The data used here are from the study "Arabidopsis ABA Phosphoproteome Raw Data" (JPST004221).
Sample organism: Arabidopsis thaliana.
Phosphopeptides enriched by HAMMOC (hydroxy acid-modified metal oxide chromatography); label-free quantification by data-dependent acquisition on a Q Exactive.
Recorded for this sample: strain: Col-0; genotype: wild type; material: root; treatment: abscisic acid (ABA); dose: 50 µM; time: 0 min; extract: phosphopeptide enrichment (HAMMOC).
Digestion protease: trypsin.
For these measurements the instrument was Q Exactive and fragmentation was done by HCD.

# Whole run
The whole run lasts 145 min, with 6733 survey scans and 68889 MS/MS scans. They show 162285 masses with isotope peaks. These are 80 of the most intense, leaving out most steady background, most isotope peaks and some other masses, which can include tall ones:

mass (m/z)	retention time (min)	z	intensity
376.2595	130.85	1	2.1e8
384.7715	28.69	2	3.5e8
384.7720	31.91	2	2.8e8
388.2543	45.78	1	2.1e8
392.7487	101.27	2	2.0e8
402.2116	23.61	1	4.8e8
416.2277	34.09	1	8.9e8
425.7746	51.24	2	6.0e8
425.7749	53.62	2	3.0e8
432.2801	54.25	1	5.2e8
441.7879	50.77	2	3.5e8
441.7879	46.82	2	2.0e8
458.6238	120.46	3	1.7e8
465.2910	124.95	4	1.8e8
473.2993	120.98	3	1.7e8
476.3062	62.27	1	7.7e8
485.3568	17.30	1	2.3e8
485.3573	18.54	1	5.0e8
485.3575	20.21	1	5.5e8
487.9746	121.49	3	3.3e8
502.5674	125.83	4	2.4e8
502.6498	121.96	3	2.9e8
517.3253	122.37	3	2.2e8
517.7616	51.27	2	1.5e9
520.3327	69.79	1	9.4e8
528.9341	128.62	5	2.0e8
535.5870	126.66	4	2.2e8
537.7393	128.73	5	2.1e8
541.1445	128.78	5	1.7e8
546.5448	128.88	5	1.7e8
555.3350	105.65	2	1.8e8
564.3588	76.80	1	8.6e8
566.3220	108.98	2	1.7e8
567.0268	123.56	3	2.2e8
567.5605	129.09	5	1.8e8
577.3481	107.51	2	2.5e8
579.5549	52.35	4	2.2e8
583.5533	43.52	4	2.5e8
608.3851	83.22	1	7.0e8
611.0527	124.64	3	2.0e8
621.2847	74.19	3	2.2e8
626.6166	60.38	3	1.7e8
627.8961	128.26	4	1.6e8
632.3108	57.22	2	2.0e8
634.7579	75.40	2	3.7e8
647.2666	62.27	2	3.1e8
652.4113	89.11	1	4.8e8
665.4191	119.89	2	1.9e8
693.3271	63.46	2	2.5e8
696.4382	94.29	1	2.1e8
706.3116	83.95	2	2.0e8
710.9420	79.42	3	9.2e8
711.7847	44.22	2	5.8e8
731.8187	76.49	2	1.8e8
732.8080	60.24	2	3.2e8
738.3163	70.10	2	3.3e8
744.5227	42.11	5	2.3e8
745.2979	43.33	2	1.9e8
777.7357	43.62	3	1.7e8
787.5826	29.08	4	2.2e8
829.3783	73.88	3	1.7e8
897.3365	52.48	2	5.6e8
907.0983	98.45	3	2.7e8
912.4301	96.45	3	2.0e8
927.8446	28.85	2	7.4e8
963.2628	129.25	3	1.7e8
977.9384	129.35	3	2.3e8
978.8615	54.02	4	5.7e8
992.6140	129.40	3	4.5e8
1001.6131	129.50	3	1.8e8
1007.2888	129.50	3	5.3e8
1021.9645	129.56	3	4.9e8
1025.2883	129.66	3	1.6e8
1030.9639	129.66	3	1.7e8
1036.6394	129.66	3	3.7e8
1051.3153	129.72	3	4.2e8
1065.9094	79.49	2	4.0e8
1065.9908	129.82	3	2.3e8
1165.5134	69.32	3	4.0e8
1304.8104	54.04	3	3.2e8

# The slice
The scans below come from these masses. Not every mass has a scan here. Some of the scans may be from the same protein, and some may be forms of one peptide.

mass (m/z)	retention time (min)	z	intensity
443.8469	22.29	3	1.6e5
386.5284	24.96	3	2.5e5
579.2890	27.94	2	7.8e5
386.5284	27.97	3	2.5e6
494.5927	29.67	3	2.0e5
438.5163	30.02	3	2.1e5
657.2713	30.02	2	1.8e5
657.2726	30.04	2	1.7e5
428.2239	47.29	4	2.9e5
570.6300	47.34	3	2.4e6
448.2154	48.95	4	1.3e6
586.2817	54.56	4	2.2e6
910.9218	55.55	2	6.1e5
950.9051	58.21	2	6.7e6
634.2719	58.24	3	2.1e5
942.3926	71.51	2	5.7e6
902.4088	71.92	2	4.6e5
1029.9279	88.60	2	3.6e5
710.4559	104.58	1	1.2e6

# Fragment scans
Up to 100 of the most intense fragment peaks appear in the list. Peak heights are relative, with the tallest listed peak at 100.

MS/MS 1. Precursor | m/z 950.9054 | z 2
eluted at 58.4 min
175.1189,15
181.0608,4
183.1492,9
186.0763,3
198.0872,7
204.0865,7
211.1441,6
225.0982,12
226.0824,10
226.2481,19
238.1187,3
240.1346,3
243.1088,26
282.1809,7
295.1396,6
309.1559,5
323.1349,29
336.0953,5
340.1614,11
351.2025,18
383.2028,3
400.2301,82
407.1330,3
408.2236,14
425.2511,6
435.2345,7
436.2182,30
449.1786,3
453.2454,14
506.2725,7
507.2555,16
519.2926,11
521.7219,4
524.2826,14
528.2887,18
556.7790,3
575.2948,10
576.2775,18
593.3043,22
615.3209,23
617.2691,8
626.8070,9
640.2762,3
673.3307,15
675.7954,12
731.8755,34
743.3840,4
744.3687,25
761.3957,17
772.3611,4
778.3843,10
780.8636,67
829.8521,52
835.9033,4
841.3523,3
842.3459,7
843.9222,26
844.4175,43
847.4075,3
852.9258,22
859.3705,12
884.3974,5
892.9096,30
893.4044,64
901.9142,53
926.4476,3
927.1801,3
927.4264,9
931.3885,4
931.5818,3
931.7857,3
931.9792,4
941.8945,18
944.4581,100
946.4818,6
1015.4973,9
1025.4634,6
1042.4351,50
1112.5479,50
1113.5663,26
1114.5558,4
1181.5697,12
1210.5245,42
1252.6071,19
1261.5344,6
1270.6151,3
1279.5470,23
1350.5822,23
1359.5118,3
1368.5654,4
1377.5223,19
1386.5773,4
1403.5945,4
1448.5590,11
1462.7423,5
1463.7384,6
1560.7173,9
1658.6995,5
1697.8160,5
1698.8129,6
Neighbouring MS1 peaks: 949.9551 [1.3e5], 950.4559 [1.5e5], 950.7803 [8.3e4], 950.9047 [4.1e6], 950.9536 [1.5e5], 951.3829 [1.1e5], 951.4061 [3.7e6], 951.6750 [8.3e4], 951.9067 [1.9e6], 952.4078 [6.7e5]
Top candidate: QNPLAS[+79.9663]PAPS[+79.9663]YSQPQR 0.99
Assignments: 175.1189 [y(1)], 400.2301 [y(3)], 528.2887 [y(4)], 615.3209 [y(5)], 778.3843 [y(6)], 1042.4351 [y(8)], 521.7219 [y(8)(2+)], 1210.5245 [y(10)], 1377.5223 [y(11)], 1448.5590 [y(12)], 1658.6995 [y(14)], 829.8521 [y(14)(2+)], 243.1088 [b(2)], 340.1614 [b(3)], 453.2454 [b(4)], 524.2826 [b(5)], 859.3705 [b(8)], 383.2028 [y(3)-17], 847.4075 [y(7)-98], 944.4581 [y(8)-98], 1015.4973 [y(9)-98], 1112.5479 [y(10)-98], 556.7790 [y(10)-98(2+)], 1279.5470 [y(11)-98], 1359.5118 [y(11)-18], 640.2762 [y(11)-98(2+)], 1350.5822 [y(12)-98], 675.7954 [y(12)-98(2+)], 1560.7173 [y(14)-98], 780.8636 [y(14)-98(2+)], 225.0982 [b(2)-18], 226.0824 [b(2)-17], 323.1349 [b(3)-17], 435.2345 [b(4)-18], 436.2182 [b(4)-17], 506.2725 [b(5)-18], 507.2555 [b(5)-17], 593.3043 [b(6)-98], 761.3957 [b(8)-98], 841.3523 [b(8)-18], 842.3459 [b(8)-17], 1403.5945 [b(13)-98], 425.2511 [a(4)], 901.9142 [parent-98(2+)], 941.8945 [parent-18(2+)], 183.1492 [int PL-28], 211.1441 [int PL], 282.1809 [int PLA], 336.0953 [int AS[+79.9663]P], 407.1330 [int AS[+79.9663]PA], 449.1786 [int PLAS[+79.9663]], 617.2691 [int PLAS[+79.9663]PA]

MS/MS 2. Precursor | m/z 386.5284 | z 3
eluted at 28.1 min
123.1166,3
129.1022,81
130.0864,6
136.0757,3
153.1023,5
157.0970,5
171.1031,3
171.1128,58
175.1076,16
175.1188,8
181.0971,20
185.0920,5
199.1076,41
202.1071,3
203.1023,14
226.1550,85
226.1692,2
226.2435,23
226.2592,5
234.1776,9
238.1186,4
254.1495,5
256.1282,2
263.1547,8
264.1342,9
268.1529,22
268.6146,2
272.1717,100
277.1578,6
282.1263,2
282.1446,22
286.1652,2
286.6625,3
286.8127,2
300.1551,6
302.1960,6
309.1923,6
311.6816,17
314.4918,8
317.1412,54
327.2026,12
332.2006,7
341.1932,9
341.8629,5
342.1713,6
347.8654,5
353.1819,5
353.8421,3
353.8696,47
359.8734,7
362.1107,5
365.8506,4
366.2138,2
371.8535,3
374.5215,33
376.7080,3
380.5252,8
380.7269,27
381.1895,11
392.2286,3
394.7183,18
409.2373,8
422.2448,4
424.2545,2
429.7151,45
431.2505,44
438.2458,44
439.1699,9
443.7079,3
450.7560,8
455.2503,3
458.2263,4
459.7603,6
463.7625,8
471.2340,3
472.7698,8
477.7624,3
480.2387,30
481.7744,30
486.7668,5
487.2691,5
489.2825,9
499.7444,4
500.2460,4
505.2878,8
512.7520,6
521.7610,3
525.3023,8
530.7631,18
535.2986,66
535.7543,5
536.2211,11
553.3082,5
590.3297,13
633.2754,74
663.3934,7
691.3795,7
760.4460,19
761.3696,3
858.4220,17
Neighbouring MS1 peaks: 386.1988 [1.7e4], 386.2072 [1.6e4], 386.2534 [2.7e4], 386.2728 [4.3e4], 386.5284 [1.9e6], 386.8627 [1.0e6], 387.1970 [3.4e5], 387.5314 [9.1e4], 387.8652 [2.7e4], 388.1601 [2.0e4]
Top candidate: PTTPKPPS[+79.9663]PR 0.99
Assignments: 175.1188 [y(1)], 272.1717 [y(2)], 439.1699 [y(3)], 536.2211 [y(4)], 268.6146 [y(4)(2+)], 633.2754 [y(5)], 317.1412 [y(5)(2+)], 761.3696 [y(6)], 381.1895 [y(6)(2+)], 858.4220 [y(7)], 429.7151 [y(7)(2+)], 286.8127 [y(7)(3+)], 480.2387 [y(8)(2+)], 530.7631 [y(9)(2+)], 199.1076 [b(2)], 300.1551 [b(3)], 525.3023 [b(5)], 263.1547 [b(5)(2+)], 311.6816 [b(6)(2+)], 443.7079 [b(8)(2+)], 341.1932 [y(3)-98], 438.2458 [y(4)-98], 535.2986 [y(5)-98], 268.1529 [y(5)-98(2+)], 663.3934 [y(6)-98], 332.2006 [y(6)-98(2+)], 760.4460 [y(7)-98], 380.7269 [y(7)-98(2+)], 431.2505 [y(8)-98(2+)], 471.2340 [y(8)-18(2+)], 481.7744 [y(9)-98(2+)], 521.7610 [y(9)-18(2+)], 181.0971 [b(2)-18], 282.1446 [b(3)-18], 254.1495 [b(5)-18(2+)], 394.7183 [b(8)-98(2+)], 171.1128 [a(2)], 353.8696 [parent-98(3+)], 380.5252 [parent-18(3+)], 175.1076 [int TT-28], 185.0920 [int TT-18], 203.1023 [int TT], 226.1550 [int PK], 309.1923 [int TPK-18], 327.2026 [int TPK], 362.1107 [int PPS[+79.9663]], 424.2545 [int TPKP]

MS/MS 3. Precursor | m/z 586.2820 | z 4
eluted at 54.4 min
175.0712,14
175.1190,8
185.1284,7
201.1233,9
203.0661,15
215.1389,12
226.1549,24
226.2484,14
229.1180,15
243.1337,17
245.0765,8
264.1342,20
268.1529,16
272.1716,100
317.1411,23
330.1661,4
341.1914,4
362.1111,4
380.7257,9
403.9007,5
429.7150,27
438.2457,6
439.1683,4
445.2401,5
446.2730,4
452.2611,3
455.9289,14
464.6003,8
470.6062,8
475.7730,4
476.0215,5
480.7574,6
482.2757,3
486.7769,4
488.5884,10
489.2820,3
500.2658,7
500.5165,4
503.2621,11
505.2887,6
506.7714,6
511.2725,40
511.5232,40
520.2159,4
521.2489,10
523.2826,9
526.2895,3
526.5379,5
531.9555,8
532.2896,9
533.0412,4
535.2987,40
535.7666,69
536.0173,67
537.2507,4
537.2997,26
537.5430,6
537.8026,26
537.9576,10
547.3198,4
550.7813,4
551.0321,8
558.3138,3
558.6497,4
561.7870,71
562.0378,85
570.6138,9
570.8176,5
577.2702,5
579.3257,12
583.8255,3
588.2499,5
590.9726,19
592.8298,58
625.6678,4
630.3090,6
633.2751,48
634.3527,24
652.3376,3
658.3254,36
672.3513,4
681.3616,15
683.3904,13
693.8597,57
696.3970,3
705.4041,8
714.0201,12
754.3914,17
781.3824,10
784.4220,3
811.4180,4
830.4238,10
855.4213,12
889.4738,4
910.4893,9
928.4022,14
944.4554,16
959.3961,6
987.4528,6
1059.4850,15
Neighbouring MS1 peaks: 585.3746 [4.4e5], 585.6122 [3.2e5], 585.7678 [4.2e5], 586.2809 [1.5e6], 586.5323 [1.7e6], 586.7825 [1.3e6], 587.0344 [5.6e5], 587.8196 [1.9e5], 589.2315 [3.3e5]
Relative to scan 2, the neutral mass is about 1184.54 Da heavier. Shared peaks include scan 2's y(1), y(2), y(3), y(5), y(5)(2+) and y(7)(2+). Moved by the same mass, divided by the ion's charge: scan 2's b(5)(2+) to 855.4213 (b(15)(2+) here).
Top candidate: SDPPRLDAPRPTT[+79.9663]PKPPS[+79.9663]PR 0.85; else other 0.15
Assignments: 175.1190 [y(1)], 272.1716 [y(2)], 439.1683 [y(3)], 633.2751 [y(5)], 317.1411 [y(5)(2+)], 429.7150 [y(7)(2+)], 521.2489 [y(13)(3+)], 714.0201 [y(18)(3+)], 535.7666 [y(18)(4+)], 203.0661 [b(2)], 781.3824 [b(7)], 652.3376 [b(12)(2+)], 855.4213 [b(15)(2+)], 570.6138 [b(15)(3+)], 341.1914 [y(3)-98], 438.2457 [y(4)-98], 535.2987 [y(5)-98], 268.1529 [y(5)-98(2+)], 380.7257 [y(7)-98(2+)], 693.8597 [b(13)-98(2+)], 175.0712 [a(2)], 561.7870 [parent-98(4+)], 362.1111 [int PPS[+79.9663]], 452.2611 [int PRPT], 579.3257 [int PPRLD], 536.0173 [y(18)(4+)+i], 562.0378 [parent-98(4+)+i]

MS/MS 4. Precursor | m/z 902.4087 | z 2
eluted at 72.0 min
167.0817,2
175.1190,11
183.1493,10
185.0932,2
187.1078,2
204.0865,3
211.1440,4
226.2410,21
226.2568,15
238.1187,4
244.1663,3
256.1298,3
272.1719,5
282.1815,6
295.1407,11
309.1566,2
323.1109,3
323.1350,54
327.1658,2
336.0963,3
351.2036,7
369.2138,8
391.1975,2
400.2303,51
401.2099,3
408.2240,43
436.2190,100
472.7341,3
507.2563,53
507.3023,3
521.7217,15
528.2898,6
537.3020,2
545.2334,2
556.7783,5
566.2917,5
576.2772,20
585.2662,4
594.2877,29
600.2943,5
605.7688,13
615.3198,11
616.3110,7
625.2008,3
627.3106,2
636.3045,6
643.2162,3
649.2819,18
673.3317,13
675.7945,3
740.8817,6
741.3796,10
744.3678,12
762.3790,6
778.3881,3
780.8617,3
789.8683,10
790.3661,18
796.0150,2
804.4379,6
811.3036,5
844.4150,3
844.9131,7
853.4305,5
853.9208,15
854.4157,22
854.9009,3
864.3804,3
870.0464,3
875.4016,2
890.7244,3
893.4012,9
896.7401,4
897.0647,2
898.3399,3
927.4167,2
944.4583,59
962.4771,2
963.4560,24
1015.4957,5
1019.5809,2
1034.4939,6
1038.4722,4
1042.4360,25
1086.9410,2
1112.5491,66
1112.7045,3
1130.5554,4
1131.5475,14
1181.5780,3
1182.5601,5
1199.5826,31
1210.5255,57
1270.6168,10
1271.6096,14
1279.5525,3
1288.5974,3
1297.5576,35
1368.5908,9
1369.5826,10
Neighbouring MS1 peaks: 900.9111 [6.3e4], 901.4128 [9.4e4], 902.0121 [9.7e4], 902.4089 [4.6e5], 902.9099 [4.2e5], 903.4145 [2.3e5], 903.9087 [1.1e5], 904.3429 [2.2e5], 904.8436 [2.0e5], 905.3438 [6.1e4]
Compared with scan 1, this peptide measures about 96.99 Da lighter. Shared peaks include that scan's y(1), y(3), y(4), y(5), y(6), y(8), y(8)(2+) and y(10). Shifted by that mass: scan 1's b(8) to 762.3790.
Top candidate: [-17.0265]-QNPLASPAPS[+79.9663]YSQPQR 0.99
Assignments: 175.1190 [y(1)], 400.2303 [y(3)], 528.2898 [y(4)], 615.3198 [y(5)], 778.3881 [y(6)], 1042.4360 [y(8)], 521.7217 [y(8)(2+)], 1210.5255 [y(10)], 605.7688 [y(10)(2+)], 1297.5576 [y(11)], 649.2819 [y(11)(2+)], 1368.5908 [y(12)], 789.8683 [y(14)(2+)], 323.1350 [b(3)], 436.2190 [b(4)], 507.2563 [b(5)], 594.2877 [b(6)], 762.3790 [b(8)], 944.4583 [y(8)-98], 472.7341 [y(8)-98(2+)], 1015.4957 [y(9)-98], 1112.5491 [y(10)-98], 556.7783 [y(10)-98(2+)], 1199.5826 [y(11)-98], 1279.5525 [y(11)-18], 600.2943 [y(11)-98(2+)], 1270.6168 [y(12)-98], 675.7945 [y(12)-18(2+)], 740.8817 [y(14)-98(2+)], 780.8617 [y(14)-18(2+)], 576.2772 [b(6)-18], 673.3317 [b(7)-18], 744.3678 [b(8)-18], 295.1407 [a(3)], 408.2240 [a(4)], 566.2917 [a(6)], 893.4012 [parent-18(2+)], 167.0817 [int SP-18], 183.1493 [int PL-28], 185.0932 [int SP], 211.1440 [int PL], 238.1187 [int ASP-18], 256.1298 [int ASP], 282.1815 [int PLA], 327.1658 [int ASPA], 336.0963 [int APS[+79.9663]], 369.2138 [int PLAS], 537.3020 [int PLASPA], 643.2162 [int PS[+79.9663]YSQ], 741.3796 [y(14)-98(2+)+i], 790.3661 [y(14)(2+)+i], 1271.6096 [y(12)-98+i], 1369.5826 [y(12)+i]

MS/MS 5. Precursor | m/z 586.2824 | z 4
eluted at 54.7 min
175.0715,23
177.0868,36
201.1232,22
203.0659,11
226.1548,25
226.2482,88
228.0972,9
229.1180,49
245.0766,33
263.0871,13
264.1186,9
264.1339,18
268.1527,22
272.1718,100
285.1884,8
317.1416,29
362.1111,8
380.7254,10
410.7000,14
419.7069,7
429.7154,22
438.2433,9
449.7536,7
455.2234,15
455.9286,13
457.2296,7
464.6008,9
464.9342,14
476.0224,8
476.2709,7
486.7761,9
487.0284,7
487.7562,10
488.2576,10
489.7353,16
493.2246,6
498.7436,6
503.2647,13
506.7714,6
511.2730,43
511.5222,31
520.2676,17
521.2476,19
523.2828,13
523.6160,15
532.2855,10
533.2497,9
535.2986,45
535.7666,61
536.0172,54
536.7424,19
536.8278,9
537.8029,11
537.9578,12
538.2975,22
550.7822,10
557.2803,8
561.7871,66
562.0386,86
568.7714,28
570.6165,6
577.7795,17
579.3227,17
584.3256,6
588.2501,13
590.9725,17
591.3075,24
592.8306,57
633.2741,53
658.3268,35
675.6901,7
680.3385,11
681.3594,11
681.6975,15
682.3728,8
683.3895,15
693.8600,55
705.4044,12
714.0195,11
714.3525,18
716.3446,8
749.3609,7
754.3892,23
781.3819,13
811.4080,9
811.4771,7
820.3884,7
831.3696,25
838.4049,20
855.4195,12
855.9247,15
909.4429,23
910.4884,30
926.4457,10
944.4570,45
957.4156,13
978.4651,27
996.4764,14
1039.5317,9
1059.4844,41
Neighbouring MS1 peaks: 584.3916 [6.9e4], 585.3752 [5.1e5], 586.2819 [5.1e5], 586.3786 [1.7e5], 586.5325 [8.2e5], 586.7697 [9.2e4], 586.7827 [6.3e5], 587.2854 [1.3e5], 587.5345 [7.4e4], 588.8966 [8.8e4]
Same precursor as scan 3 and at about the same time. The peaks in common include that scan's b(15)(3+), y(2), y(5), y(5)(2+), y(7)(2+), y(13)(3+), y(18)(3+) and y(18)(4+).
Top candidate: SDPPRLDAPRPTT[+79.9663]PKPPS[+79.9663]PR 0.70; else SDPPRLDAPRPT[+79.9663]TPKPPS[+79.9663]PR 0.15
Too few site-determining ions to place the modification firmly.
Assignments, assuming the first: 272.1718 [y(2)], 633.2741 [y(5)], 317.1416 [y(5)(2+)], 429.7154 [y(7)(2+)], 521.2476 [y(13)(3+)], 714.0195 [y(18)(3+)], 535.7666 [y(18)(4+)], 203.0659 [b(2)], 781.3819 [b(7)], 855.4195 [b(15)(2+)], 570.6165 [b(15)(3+)], 438.2433 [y(4)-98], 535.2986 [y(5)-98], 268.1527 [y(5)-98(2+)], 380.7254 [y(7)-98(2+)], 693.8600 [b(13)-98(2+)], 175.0715 [a(2)], 561.7871 [parent-98(4+)], 362.1111 [int PPS[+79.9663]], 579.3227 [int PPRLD], 536.0172 [y(18)(4+)+i], 562.0386 [parent-98(4+)+i], 714.3525 [y(18)(3+)+i], 855.9247 [b(15)(2+)+i]

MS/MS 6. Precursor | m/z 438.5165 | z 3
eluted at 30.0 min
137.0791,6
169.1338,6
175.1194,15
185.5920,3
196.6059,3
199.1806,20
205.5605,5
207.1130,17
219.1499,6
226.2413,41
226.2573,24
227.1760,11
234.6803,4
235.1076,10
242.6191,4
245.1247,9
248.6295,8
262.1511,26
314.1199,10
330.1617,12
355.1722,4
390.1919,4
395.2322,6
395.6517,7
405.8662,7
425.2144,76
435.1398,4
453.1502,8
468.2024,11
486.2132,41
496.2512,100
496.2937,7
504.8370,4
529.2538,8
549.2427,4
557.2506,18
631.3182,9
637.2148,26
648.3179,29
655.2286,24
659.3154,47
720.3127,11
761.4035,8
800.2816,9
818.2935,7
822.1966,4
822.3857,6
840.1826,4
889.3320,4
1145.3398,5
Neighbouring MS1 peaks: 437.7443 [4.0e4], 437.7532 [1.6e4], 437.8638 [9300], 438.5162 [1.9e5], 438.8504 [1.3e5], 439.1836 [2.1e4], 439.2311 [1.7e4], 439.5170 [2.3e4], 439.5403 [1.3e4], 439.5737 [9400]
Top candidate: ERS[+79.9663]MAYAYSR 0.99
Assignments: 175.1194 [y(1)], 262.1511 [y(2)], 425.2144 [y(3)], 496.2512 [y(4)], 248.6295 [y(4)(2+)], 659.3154 [y(5)], 330.1617 [y(5)(2+)], 453.1502 [b(3)], 655.2286 [b(5)], 818.2935 [b(6)], 889.3320 [b(7)], 245.1247 [y(2)-17], 355.1722 [b(3)-98], 435.1398 [b(3)-18], 486.2132 [b(4)-98], 557.2506 [b(5)-98], 637.2148 [b(5)-18], 720.3127 [b(6)-98], 800.2816 [b(6)-18], 207.1130 [int AY-28], 235.1076 [int AY]

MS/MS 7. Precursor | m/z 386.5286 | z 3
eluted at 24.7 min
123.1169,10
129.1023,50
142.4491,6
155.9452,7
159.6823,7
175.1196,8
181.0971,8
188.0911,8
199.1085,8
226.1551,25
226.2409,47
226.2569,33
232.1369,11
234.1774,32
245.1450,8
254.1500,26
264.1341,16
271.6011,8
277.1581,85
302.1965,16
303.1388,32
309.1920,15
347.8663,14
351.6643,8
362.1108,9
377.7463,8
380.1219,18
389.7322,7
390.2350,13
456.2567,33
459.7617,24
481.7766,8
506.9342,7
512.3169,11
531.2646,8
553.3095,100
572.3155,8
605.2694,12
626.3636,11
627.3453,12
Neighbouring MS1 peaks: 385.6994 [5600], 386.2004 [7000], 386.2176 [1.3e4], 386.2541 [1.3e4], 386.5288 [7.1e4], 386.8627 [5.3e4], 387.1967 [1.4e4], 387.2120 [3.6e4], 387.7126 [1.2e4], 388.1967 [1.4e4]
Top candidate: PTT[+79.9663]PKPPSPR 0.85; else PT[+79.9663]TPKPPSPR 0.15
Too few site-determining ions to place the modification firmly.
Assignments, assuming the first: 175.1196 [y(1)], 456.2567 [y(4)], 553.3095 [y(5)], 277.1581 [y(5)(2+)], 389.7322 [y(7)(2+)], 199.1085 [b(2)], 380.1219 [b(3)], 605.2694 [b(5)], 303.1388 [b(5)(2+)], 351.6643 [b(6)(2+)], 481.7766 [y(9)-98(2+)], 181.0971 [b(2)-18], 362.1108 [b(3)-18], 254.1500 [b(5)-98(2+)], 226.1551 [int PK]

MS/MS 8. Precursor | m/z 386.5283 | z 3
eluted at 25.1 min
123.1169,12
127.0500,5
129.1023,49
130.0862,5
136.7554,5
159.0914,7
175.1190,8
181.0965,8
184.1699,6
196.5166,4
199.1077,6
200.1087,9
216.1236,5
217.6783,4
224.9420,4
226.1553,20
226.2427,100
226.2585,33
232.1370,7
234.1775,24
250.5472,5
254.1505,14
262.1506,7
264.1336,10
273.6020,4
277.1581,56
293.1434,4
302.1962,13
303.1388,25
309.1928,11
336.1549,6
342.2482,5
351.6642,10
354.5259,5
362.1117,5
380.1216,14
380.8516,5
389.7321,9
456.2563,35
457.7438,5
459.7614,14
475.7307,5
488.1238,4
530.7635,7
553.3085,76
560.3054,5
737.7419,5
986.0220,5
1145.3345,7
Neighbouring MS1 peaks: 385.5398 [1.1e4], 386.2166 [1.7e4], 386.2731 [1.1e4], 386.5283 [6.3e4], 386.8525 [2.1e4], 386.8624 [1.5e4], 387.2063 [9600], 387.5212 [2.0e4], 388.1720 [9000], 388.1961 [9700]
The same precursor as scan 2, but 3 min earlier. A modification may sit on another residue here, which would move the fragments between the two sites. Recurring here: scan 2's b(2), y(1) and y(9)(2+).
Top candidate: PTT[+79.9663]PKPPSPR 0.85; else PT[+79.9663]TPKPPSPR 0.15
Too few site-determining ions to place the modification firmly.
Assignments, assuming the first: 175.1190 [y(1)], 456.2563 [y(4)], 553.3085 [y(5)], 277.1581 [y(5)(2+)], 389.7321 [y(7)(2+)], 530.7635 [y(9)(2+)], 199.1077 [b(2)], 380.1216 [b(3)], 303.1388 [b(5)(2+)], 351.6642 [b(6)(2+)], 181.0965 [b(2)-18], 362.1117 [b(3)-18], 254.1505 [b(5)-98(2+)], 380.8516 [parent-17(3+)]

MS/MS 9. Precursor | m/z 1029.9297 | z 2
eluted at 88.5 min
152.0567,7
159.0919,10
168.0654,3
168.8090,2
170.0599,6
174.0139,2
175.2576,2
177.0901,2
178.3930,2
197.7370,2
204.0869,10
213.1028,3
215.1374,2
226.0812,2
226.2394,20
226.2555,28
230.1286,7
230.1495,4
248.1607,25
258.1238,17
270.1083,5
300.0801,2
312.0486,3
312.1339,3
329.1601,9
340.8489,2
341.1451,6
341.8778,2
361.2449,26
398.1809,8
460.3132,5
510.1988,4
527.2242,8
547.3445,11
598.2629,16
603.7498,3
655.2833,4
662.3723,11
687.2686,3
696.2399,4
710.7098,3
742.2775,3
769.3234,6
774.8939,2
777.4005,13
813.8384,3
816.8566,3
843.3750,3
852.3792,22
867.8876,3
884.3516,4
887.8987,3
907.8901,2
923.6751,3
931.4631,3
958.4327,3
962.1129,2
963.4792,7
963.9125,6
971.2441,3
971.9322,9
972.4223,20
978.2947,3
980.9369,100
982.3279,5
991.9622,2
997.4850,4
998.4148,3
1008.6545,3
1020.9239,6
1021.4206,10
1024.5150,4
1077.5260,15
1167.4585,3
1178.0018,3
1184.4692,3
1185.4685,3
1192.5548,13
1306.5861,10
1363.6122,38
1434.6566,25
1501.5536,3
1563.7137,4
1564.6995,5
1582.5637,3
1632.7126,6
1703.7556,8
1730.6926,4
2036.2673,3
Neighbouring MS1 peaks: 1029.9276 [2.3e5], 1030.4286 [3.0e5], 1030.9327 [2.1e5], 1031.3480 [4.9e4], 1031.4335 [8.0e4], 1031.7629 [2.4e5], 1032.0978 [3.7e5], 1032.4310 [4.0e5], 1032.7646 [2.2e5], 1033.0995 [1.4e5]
Top candidate: WAAS[+79.9663]EAGNDNWDDSVLTK 0.99
Assignments: 248.1607 [y(2)], 361.2449 [y(3)], 460.3132 [y(4)], 547.3445 [y(5)], 662.3723 [y(6)], 777.4005 [y(7)], 963.4792 [y(8)], 1077.5260 [y(9)], 1192.5548 [y(10)], 1306.5861 [y(11)], 1363.6122 [y(12)], 1434.6566 [y(13)], 1730.6926 [y(15)], 258.1238 [b(2)], 329.1601 [b(3)], 696.2399 [b(6)], 982.3279 [b(9)], 230.1495 [y(2)-18], 1632.7126 [y(15)-98], 816.8566 [y(15)-98(2+)], 1703.7556 [y(16)-98], 852.3792 [y(16)-98(2+)], 887.8987 [y(17)-98(2+)], 398.1809 [b(4)-98], 527.2242 [b(5)-98], 598.2629 [b(6)-98], 655.2833 [b(7)-98], 769.3234 [b(8)-98], 884.3516 [b(9)-98], 1184.4692 [b(11)-98], 1501.5536 [b(14)-98], 230.1286 [a(2)], 980.9369 [parent-98(2+)], 1020.9239 [parent-18(2+)], 1021.4206 [parent-17(2+)], 215.1374 [int LT], 159.0919 [W immonium], 1185.4685 [b(11)-98+i]

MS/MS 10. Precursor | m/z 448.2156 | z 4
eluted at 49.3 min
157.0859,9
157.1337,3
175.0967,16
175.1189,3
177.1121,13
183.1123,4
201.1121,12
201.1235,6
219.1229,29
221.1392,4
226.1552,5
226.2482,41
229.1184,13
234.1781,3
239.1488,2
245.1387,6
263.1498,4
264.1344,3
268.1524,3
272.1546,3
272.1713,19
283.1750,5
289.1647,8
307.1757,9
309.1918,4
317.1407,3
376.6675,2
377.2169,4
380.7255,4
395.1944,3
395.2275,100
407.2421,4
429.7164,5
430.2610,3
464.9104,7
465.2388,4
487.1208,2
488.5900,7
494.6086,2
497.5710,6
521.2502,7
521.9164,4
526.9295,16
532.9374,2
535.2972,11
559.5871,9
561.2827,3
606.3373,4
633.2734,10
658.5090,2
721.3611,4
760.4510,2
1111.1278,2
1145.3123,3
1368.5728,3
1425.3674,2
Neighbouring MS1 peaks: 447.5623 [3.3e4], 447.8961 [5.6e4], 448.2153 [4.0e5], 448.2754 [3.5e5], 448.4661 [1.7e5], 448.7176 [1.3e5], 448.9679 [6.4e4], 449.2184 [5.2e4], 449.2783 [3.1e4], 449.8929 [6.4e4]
Against scan 3, the neutral mass is about 552.27 Da lighter. The peaks in common include scan 3's y(1), y(2), y(5), y(5)(2+), y(7)(2+) and y(13)(3+). Shifted by that mass: that scan's b(7) to 229.1184 (b(2) here).
Top candidate: LDAPRPTT[+79.9663]PKPPS[+79.9663]PR 0.80; else LDAPRPT[+79.9663]TPKPPS[+79.9663]PR 0.20
Too few site-determining ions to place the modification firmly.
Assignments, assuming the first: 175.1189 [y(1)], 272.1713 [y(2)], 633.2734 [y(5)], 317.1407 [y(5)(2+)], 429.7164 [y(7)(2+)], 497.5710 [y(12)(3+)], 521.2502 [y(13)(3+)], 559.5871 [y(14)(3+)], 229.1184 [b(2)], 760.4510 [y(7)-98], 380.7255 [y(7)-98(2+)], 535.2972 [b(5)-18], 268.1524 [b(5)-18(2+)], 201.1235 [a(2)]

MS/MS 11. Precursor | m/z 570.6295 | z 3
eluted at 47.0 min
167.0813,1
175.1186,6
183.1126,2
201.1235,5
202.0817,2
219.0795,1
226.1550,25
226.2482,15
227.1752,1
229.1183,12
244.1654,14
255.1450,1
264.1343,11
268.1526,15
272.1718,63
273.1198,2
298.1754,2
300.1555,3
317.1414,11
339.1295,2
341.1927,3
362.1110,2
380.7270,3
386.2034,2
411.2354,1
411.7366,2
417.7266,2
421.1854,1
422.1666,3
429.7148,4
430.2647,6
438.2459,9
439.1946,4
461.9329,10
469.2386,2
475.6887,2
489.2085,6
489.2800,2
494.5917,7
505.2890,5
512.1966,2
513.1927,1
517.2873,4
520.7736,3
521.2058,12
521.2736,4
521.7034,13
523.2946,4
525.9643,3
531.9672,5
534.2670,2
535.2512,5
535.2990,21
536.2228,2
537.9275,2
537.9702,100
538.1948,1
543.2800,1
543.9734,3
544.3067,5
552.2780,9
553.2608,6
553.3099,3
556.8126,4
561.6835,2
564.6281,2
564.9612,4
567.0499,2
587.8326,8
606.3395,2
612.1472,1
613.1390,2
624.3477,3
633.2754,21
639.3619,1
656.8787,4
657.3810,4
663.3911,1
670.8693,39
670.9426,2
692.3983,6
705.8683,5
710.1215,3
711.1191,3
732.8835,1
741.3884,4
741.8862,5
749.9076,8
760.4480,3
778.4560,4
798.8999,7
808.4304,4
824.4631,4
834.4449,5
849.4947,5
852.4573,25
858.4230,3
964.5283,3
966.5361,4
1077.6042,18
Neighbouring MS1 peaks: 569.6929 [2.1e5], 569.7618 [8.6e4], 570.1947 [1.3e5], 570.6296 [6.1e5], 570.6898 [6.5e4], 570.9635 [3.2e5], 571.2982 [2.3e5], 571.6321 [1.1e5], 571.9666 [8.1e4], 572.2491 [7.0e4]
Relative to scan 2, the neutral mass is about 552.30 Da heavier. Shared peaks include that scan's y(1), y(2), y(4), y(5), y(5)(2+), y(7) and y(7)(2+). Moved by the same mass, divided by the ion's charge: that scan's b(3) to 852.4573 (b(8) here), b(5) to 1077.6042 (b(10) here), b(6)(2+) to 587.8326 (b(11)(2+) here).
Top candidate: LDAPRPTTPKPPS[+79.9663]PR 0.99
Assignments: 175.1186 [y(1)], 272.1718 [y(2)], 536.2228 [y(4)], 633.2754 [y(5)], 317.1414 [y(5)(2+)], 858.4230 [y(7)], 429.7148 [y(7)(2+)], 705.8683 [y(12)(2+)], 741.3884 [y(13)(2+)], 494.5917 [y(13)(3+)], 798.8999 [y(14)(2+)], 229.1183 [b(2)], 300.1555 [b(3)], 553.3099 [b(5)], 852.4573 [b(8)], 1077.6042 [b(10)], 587.8326 [b(11)(2+)], 255.1450 [y(2)-17], 341.1927 [y(3)-98], 438.2459 [y(4)-98], 663.3911 [y(6)-98], 760.4480 [y(7)-98], 380.7270 [y(7)-98(2+)], 656.8787 [y(12)-98(2+)], 692.3983 [y(13)-98(2+)], 749.9076 [y(14)-98(2+)], 535.2990 [b(5)-18], 268.1526 [b(5)-18(2+)], 834.4449 [b(8)-18], 417.7266 [b(8)-18(2+)], 670.8693 [b(13)-98(2+)], 201.1235 [a(2)], 824.4631 [a(8)], 537.9702 [parent-98(3+)], 564.6281 [parent-18(3+)], 226.1550 [int PK], 362.1110 [int PPS[+79.9663]], 657.3810 [y(12)-98(2+)+i], 741.8862 [y(13)(2+)+i]

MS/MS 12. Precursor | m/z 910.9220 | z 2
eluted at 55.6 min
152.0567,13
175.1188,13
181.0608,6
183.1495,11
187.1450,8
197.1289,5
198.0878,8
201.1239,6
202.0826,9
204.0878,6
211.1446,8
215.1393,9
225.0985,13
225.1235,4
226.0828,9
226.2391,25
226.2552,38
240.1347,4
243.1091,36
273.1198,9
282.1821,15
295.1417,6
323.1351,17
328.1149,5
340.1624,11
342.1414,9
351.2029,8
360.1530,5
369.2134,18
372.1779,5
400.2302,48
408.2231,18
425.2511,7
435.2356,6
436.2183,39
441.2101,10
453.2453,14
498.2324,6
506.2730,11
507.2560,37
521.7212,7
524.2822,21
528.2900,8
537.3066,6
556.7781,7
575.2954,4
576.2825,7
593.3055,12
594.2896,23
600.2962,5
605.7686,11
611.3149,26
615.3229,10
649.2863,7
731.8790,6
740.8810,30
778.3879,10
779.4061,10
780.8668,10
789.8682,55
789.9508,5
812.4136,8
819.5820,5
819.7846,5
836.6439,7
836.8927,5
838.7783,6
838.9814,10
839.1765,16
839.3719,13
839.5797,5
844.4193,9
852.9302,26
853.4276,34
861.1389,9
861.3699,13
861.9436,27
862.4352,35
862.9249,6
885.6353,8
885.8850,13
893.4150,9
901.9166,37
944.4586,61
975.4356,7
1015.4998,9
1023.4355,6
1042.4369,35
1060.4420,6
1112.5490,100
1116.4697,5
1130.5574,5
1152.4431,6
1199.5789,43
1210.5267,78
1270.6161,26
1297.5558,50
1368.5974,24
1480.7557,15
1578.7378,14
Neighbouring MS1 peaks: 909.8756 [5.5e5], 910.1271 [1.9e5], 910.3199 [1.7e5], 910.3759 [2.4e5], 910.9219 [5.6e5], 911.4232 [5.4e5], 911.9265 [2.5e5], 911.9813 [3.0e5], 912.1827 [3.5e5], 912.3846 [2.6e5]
Relative to scan 1, the neutral mass is about 79.97 Da lighter. The peaks in common include that scan's y(1), y(3), y(4), y(5), y(6), y(8), y(8)(2+) and y(10). Shifted by that mass, divided by the ion's charge: that scan's b(8) to 779.4061, y(11) to 1297.5558, y(12) to 1368.5974, y(14) to 1578.7378, y(14)(2+) to 789.8682.
Top candidate: QNPLASPAPS[+79.9663]YSQPQR 0.98
Assignments: 175.1188 [y(1)], 400.2302 [y(3)], 528.2900 [y(4)], 615.3229 [y(5)], 778.3879 [y(6)], 1042.4369 [y(8)], 521.7212 [y(8)(2+)], 1210.5267 [y(10)], 605.7686 [y(10)(2+)], 1297.5558 [y(11)], 649.2863 [y(11)(2+)], 1368.5974 [y(12)], 1578.7378 [y(14)], 789.8682 [y(14)(2+)], 243.1091 [b(2)], 340.1624 [b(3)], 453.2453 [b(4)], 524.2822 [b(5)], 611.3149 [b(6)], 779.4061 [b(8)], 944.4586 [y(8)-98], 1015.4998 [y(9)-98], 1112.5490 [y(10)-98], 556.7781 [y(10)-98(2+)], 1199.5789 [y(11)-98], 600.2962 [y(11)-98(2+)], 1270.6161 [y(12)-98], 1480.7557 [y(14)-98], 740.8810 [y(14)-98(2+)], 780.8668 [y(14)-18(2+)], 225.0985 [b(2)-18], 226.0828 [b(2)-17], 323.1351 [b(3)-17], 435.2356 [b(4)-18], 436.2183 [b(4)-17], 506.2730 [b(5)-18], 507.2560 [b(5)-17], 593.3055 [b(6)-18], 594.2896 [b(6)-17], 425.2511 [a(4)], 901.9166 [parent-18(2+)], 183.1495 [int PL-28], 211.1446 [int PL], 282.1821 [int PLA], 369.2134 [int PLAS], 441.2101 [int SQPQ], 537.3066 [int PLASPA]

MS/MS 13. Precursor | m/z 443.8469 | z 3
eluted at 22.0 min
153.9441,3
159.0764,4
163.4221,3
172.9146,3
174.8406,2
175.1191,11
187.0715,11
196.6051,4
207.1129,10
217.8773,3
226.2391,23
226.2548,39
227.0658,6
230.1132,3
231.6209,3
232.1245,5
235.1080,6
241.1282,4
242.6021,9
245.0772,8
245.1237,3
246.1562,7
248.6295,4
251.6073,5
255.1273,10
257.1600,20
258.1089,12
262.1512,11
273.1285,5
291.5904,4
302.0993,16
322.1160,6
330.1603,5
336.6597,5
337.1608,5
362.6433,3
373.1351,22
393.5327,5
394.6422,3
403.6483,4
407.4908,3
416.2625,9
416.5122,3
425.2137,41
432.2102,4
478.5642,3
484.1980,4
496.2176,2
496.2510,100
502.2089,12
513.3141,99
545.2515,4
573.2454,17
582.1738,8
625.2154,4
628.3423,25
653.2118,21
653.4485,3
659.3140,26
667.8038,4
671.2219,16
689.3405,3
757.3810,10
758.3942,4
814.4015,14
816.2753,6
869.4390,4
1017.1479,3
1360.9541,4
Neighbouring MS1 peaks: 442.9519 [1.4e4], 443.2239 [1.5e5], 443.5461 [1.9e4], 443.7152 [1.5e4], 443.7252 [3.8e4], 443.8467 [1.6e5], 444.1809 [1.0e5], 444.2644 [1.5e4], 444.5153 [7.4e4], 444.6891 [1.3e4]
Relative to scan 6, this peptide measures about 15.99 Da heavier. Recurring here: scan 6's y(1), y(2), y(3), y(4), y(4)(2+), y(5) and y(5)(2+). Shifted by that mass: that scan's b(5) to 671.2219.
Top candidate: ERS[+79.9663]M[+15.9949]AYAYSR 0.99
Assignments: 175.1191 [y(1)], 262.1512 [y(2)], 425.2137 [y(3)], 496.2510 [y(4)], 248.6295 [y(4)(2+)], 659.3140 [y(5)], 330.1603 [y(5)(2+)], 671.2219 [b(5)], 245.1237 [y(2)-17], 502.2089 [b(4)-98], 582.1738 [b(4)-18], 251.6073 [b(4)-98(2+)], 291.5904 [b(4)-18(2+)], 573.2454 [b(5)-98], 653.2118 [b(5)-18], 816.2753 [b(6)-18]

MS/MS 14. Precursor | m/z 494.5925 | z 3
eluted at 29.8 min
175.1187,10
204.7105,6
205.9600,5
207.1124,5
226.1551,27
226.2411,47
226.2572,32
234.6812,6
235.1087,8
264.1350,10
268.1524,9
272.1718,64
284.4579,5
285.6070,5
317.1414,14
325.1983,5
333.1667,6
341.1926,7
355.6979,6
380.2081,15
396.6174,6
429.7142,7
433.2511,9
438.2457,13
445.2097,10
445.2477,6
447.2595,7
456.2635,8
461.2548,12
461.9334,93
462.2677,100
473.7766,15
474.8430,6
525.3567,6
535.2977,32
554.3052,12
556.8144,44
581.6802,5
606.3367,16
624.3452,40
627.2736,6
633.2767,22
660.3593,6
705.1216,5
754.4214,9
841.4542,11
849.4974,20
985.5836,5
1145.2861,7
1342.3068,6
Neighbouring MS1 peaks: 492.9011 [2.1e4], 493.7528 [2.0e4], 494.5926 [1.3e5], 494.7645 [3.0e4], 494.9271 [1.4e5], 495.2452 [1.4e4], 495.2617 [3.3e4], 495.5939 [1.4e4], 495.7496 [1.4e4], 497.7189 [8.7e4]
Against scan 11, the neutral mass is about 228.11 Da lighter. Shared peaks include scan 11's y(1), y(2), y(5), y(5)(2+) and y(7)(2+). Moved by the same mass, divided by the ion's charge: scan 11's b(5) to 325.1983 (b(3) here), b(8) to 624.3452 (b(6) here), b(10) to 849.4974 (b(8) here), b(11)(2+) to 473.7766 (b(9)(2+) here).
Top candidate: APRPTTPKPPS[+79.9663]PR 0.99
Assignments: 175.1187 [y(1)], 272.1718 [y(2)], 633.2767 [y(5)], 317.1414 [y(5)(2+)], 429.7142 [y(7)(2+)], 325.1983 [b(3)], 624.3452 [b(6)], 849.4974 [b(8)], 473.7766 [b(9)(2+)], 341.1926 [y(3)-98], 438.2457 [y(4)-98], 535.2977 [y(5)-98], 268.1524 [y(5)-98(2+)], 606.3367 [b(6)-18], 556.8144 [b(11)-98(2+)], 461.9334 [parent-98(3+)], 226.1551 [int PK], 462.2677 [parent-98(3+)+i]

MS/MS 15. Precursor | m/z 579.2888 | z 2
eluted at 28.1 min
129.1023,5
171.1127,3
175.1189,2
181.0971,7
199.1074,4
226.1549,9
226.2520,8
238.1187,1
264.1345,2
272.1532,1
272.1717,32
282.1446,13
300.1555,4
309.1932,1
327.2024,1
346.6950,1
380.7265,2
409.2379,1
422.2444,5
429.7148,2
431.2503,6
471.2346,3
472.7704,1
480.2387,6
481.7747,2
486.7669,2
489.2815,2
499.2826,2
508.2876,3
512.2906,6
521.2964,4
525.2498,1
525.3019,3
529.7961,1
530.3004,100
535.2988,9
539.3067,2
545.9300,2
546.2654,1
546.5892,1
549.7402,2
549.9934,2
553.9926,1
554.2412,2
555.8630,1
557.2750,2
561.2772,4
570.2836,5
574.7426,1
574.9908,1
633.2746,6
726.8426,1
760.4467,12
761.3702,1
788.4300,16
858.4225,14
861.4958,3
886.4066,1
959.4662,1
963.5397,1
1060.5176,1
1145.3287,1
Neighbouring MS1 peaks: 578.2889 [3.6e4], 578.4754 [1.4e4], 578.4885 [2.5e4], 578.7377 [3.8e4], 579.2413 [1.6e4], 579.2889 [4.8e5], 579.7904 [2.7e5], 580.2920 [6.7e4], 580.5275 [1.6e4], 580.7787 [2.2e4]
The same neutral mass as scan 2, in a different charge state and at about the same time. The peaks in common include scan 2's b(5), y(1), y(2), y(5), y(6), y(7), y(7)(2+) and y(8)(2+).
Top candidate: PTTPKPPS[+79.9663]PR 0.99
Assignments: 175.1189 [y(1)], 272.1717 [y(2)], 633.2746 [y(5)], 761.3702 [y(6)], 858.4225 [y(7)], 429.7148 [y(7)(2+)], 959.4662 [y(8)], 480.2387 [y(8)(2+)], 1060.5176 [y(9)], 199.1074 [b(2)], 300.1555 [b(3)], 525.3019 [b(5)], 886.4066 [b(8)], 535.2988 [y(5)-98], 760.4467 [y(7)-98], 380.7265 [y(7)-98(2+)], 861.4958 [y(8)-98], 431.2503 [y(8)-98(2+)], 471.2346 [y(8)-18(2+)], 481.7747 [y(9)-98(2+)], 181.0971 [b(2)-18], 282.1446 [b(3)-18], 788.4300 [b(8)-98], 171.1127 [a(2)], 530.3004 [parent-98(2+)], 570.2836 [parent-18(2+)], 226.1549 [int PK], 309.1932 [int TPK-18], 327.2024 [int TPK]

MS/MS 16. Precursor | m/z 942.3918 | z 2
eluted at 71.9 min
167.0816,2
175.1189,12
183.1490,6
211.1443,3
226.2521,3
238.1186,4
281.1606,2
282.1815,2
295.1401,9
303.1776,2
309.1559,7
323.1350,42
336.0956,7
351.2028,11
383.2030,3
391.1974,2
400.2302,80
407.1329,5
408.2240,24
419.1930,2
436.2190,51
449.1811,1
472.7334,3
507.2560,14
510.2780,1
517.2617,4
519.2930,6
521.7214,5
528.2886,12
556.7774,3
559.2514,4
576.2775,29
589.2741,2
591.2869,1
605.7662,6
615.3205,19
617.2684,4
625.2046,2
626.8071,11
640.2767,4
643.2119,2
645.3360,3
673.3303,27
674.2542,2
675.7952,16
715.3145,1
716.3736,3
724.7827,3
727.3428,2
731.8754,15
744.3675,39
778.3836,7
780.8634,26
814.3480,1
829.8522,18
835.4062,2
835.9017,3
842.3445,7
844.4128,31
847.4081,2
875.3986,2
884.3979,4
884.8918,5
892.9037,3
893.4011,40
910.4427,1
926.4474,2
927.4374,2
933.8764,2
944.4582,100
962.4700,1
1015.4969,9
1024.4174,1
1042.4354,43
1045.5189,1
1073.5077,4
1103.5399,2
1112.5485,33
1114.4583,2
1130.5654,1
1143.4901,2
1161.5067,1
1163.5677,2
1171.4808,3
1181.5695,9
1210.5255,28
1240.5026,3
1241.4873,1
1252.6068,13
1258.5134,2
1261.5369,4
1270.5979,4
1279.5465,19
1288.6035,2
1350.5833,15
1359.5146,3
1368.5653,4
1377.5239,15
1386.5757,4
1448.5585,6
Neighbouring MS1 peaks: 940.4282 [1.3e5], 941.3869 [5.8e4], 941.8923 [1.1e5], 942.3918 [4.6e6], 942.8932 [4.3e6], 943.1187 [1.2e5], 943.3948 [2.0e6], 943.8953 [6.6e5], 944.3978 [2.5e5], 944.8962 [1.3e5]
Compared with scan 4, this peptide measures about 79.97 Da heavier. Shared peaks include that scan's y(3), y(4), y(5), y(6), y(8), y(8)(2+), y(10) and y(10)(2+). Shifted by that mass, divided by the ion's charge: scan 4's b(6) to 674.2542, b(8) to 842.3445, y(11) to 1377.5239, y(12) to 1448.5585, y(14)(2+) to 829.8522.
Top candidate: [-17.0265]-QNPLAS[+79.9663]PAPS[+79.9663]YSQPQR 0.99
Assignments: 175.1189 [y(1)], 303.1776 [y(2)], 400.2302 [y(3)], 528.2886 [y(4)], 615.3205 [y(5)], 778.3836 [y(6)], 1042.4354 [y(8)], 521.7214 [y(8)(2+)], 1210.5255 [y(10)], 605.7662 [y(10)(2+)], 1377.5239 [y(11)], 1448.5585 [y(12)], 724.7827 [y(12)(2+)], 829.8522 [y(14)(2+)], 323.1350 [b(3)], 436.2190 [b(4)], 507.2560 [b(5)], 674.2542 [b(6)], 842.3445 [b(8)], 383.2030 [y(3)-17], 510.2780 [y(4)-18], 847.4081 [y(7)-98], 944.4582 [y(8)-98], 1024.4174 [y(8)-18], 472.7334 [y(8)-98(2+)], 1015.4969 [y(9)-98], 1112.5485 [y(10)-98], 556.7774 [y(10)-98(2+)], 1279.5465 [y(11)-98], 1359.5146 [y(11)-18], 640.2767 [y(11)-98(2+)], 1350.5833 [y(12)-98], 675.7952 [y(12)-98(2+)], 780.8634 [y(14)-98(2+)], 419.1930 [b(4)-17], 576.2775 [b(6)-98], 673.3303 [b(7)-98], 744.3675 [b(8)-98], 1171.4808 [b(11)-98], 1258.5134 [b(12)-98], 1386.5757 [b(13)-98], 295.1401 [a(3)], 408.2240 [a(4)], 814.3480 [a(8)], 893.4011 [parent-98(2+)], 933.8764 [parent-17(2+)], 183.1490 [int PL-28], 211.1443 [int PL], 282.1815 [int PLA], 336.0956 [int AS[+79.9663]P], 407.1329 [int AS[+79.9663]PA], 449.1811 [int PLAS[+79.9663]], 617.2684 [int PLAS[+79.9663]PA], 643.2119 [int PS[+79.9663]YSQ]

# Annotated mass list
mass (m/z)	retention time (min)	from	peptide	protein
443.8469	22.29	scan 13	ERS[+79.9663]M[+15.9949]AYAYSR	IQD14
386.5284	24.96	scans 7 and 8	PTT[+79.9663]PKPPSPR (site uncertain)	IQD14
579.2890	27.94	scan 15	PTTPKPPS[+79.9663]PR	IQD14
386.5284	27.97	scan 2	PTTPKPPS[+79.9663]PR	IQD14
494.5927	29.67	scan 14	APRPTTPKPPS[+79.9663]PR	IQD14
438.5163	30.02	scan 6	ERS[+79.9663]MAYAYSR	IQD14
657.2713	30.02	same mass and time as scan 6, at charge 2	ERS[+79.9663]MAYAYSR	IQD14
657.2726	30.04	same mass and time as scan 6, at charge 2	ERS[+79.9663]MAYAYSR	IQD14
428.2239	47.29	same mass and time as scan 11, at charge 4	LDAPRPTTPKPPS[+79.9663]PR	IQD14
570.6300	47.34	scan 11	LDAPRPTTPKPPS[+79.9663]PR	IQD14
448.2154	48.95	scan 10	LDAPRPTT[+79.9663]PKPPS[+79.9663]PR (site uncertain)	IQD14
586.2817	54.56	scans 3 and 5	SDPPRLDAPRPTT[+79.9663]PKPPS[+79.9663]PR	IQD14
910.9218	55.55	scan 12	QNPLASPAPS[+79.9663]YSQPQR	IQD14
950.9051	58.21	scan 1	QNPLAS[+79.9663]PAPS[+79.9663]YSQPQR	IQD14
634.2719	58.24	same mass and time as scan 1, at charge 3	QNPLAS[+79.9663]PAPS[+79.9663]YSQPQR	IQD14
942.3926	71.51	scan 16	[-17.0265]-QNPLAS[+79.9663]PAPS[+79.9663]YSQPQR	IQD14
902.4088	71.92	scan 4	[-17.0265]-QNPLASPAPS[+79.9663]YSQPQR	IQD14
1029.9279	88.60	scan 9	WAAS[+79.9663]EAGNDNWDDSVLTK	IQD14
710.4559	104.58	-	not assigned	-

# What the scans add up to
- Scans 1, 2, 3, 4, 5, 6, 7, 8, 9, 10, 11, 12, 13, 14, 15 and 16: 7 peptides of Protein IQ-DOMAIN 14 (IQD14, Q8LPG9). These scans cover residues 264-298, 401-418, 436-445 and 471-486 of its 668 residues.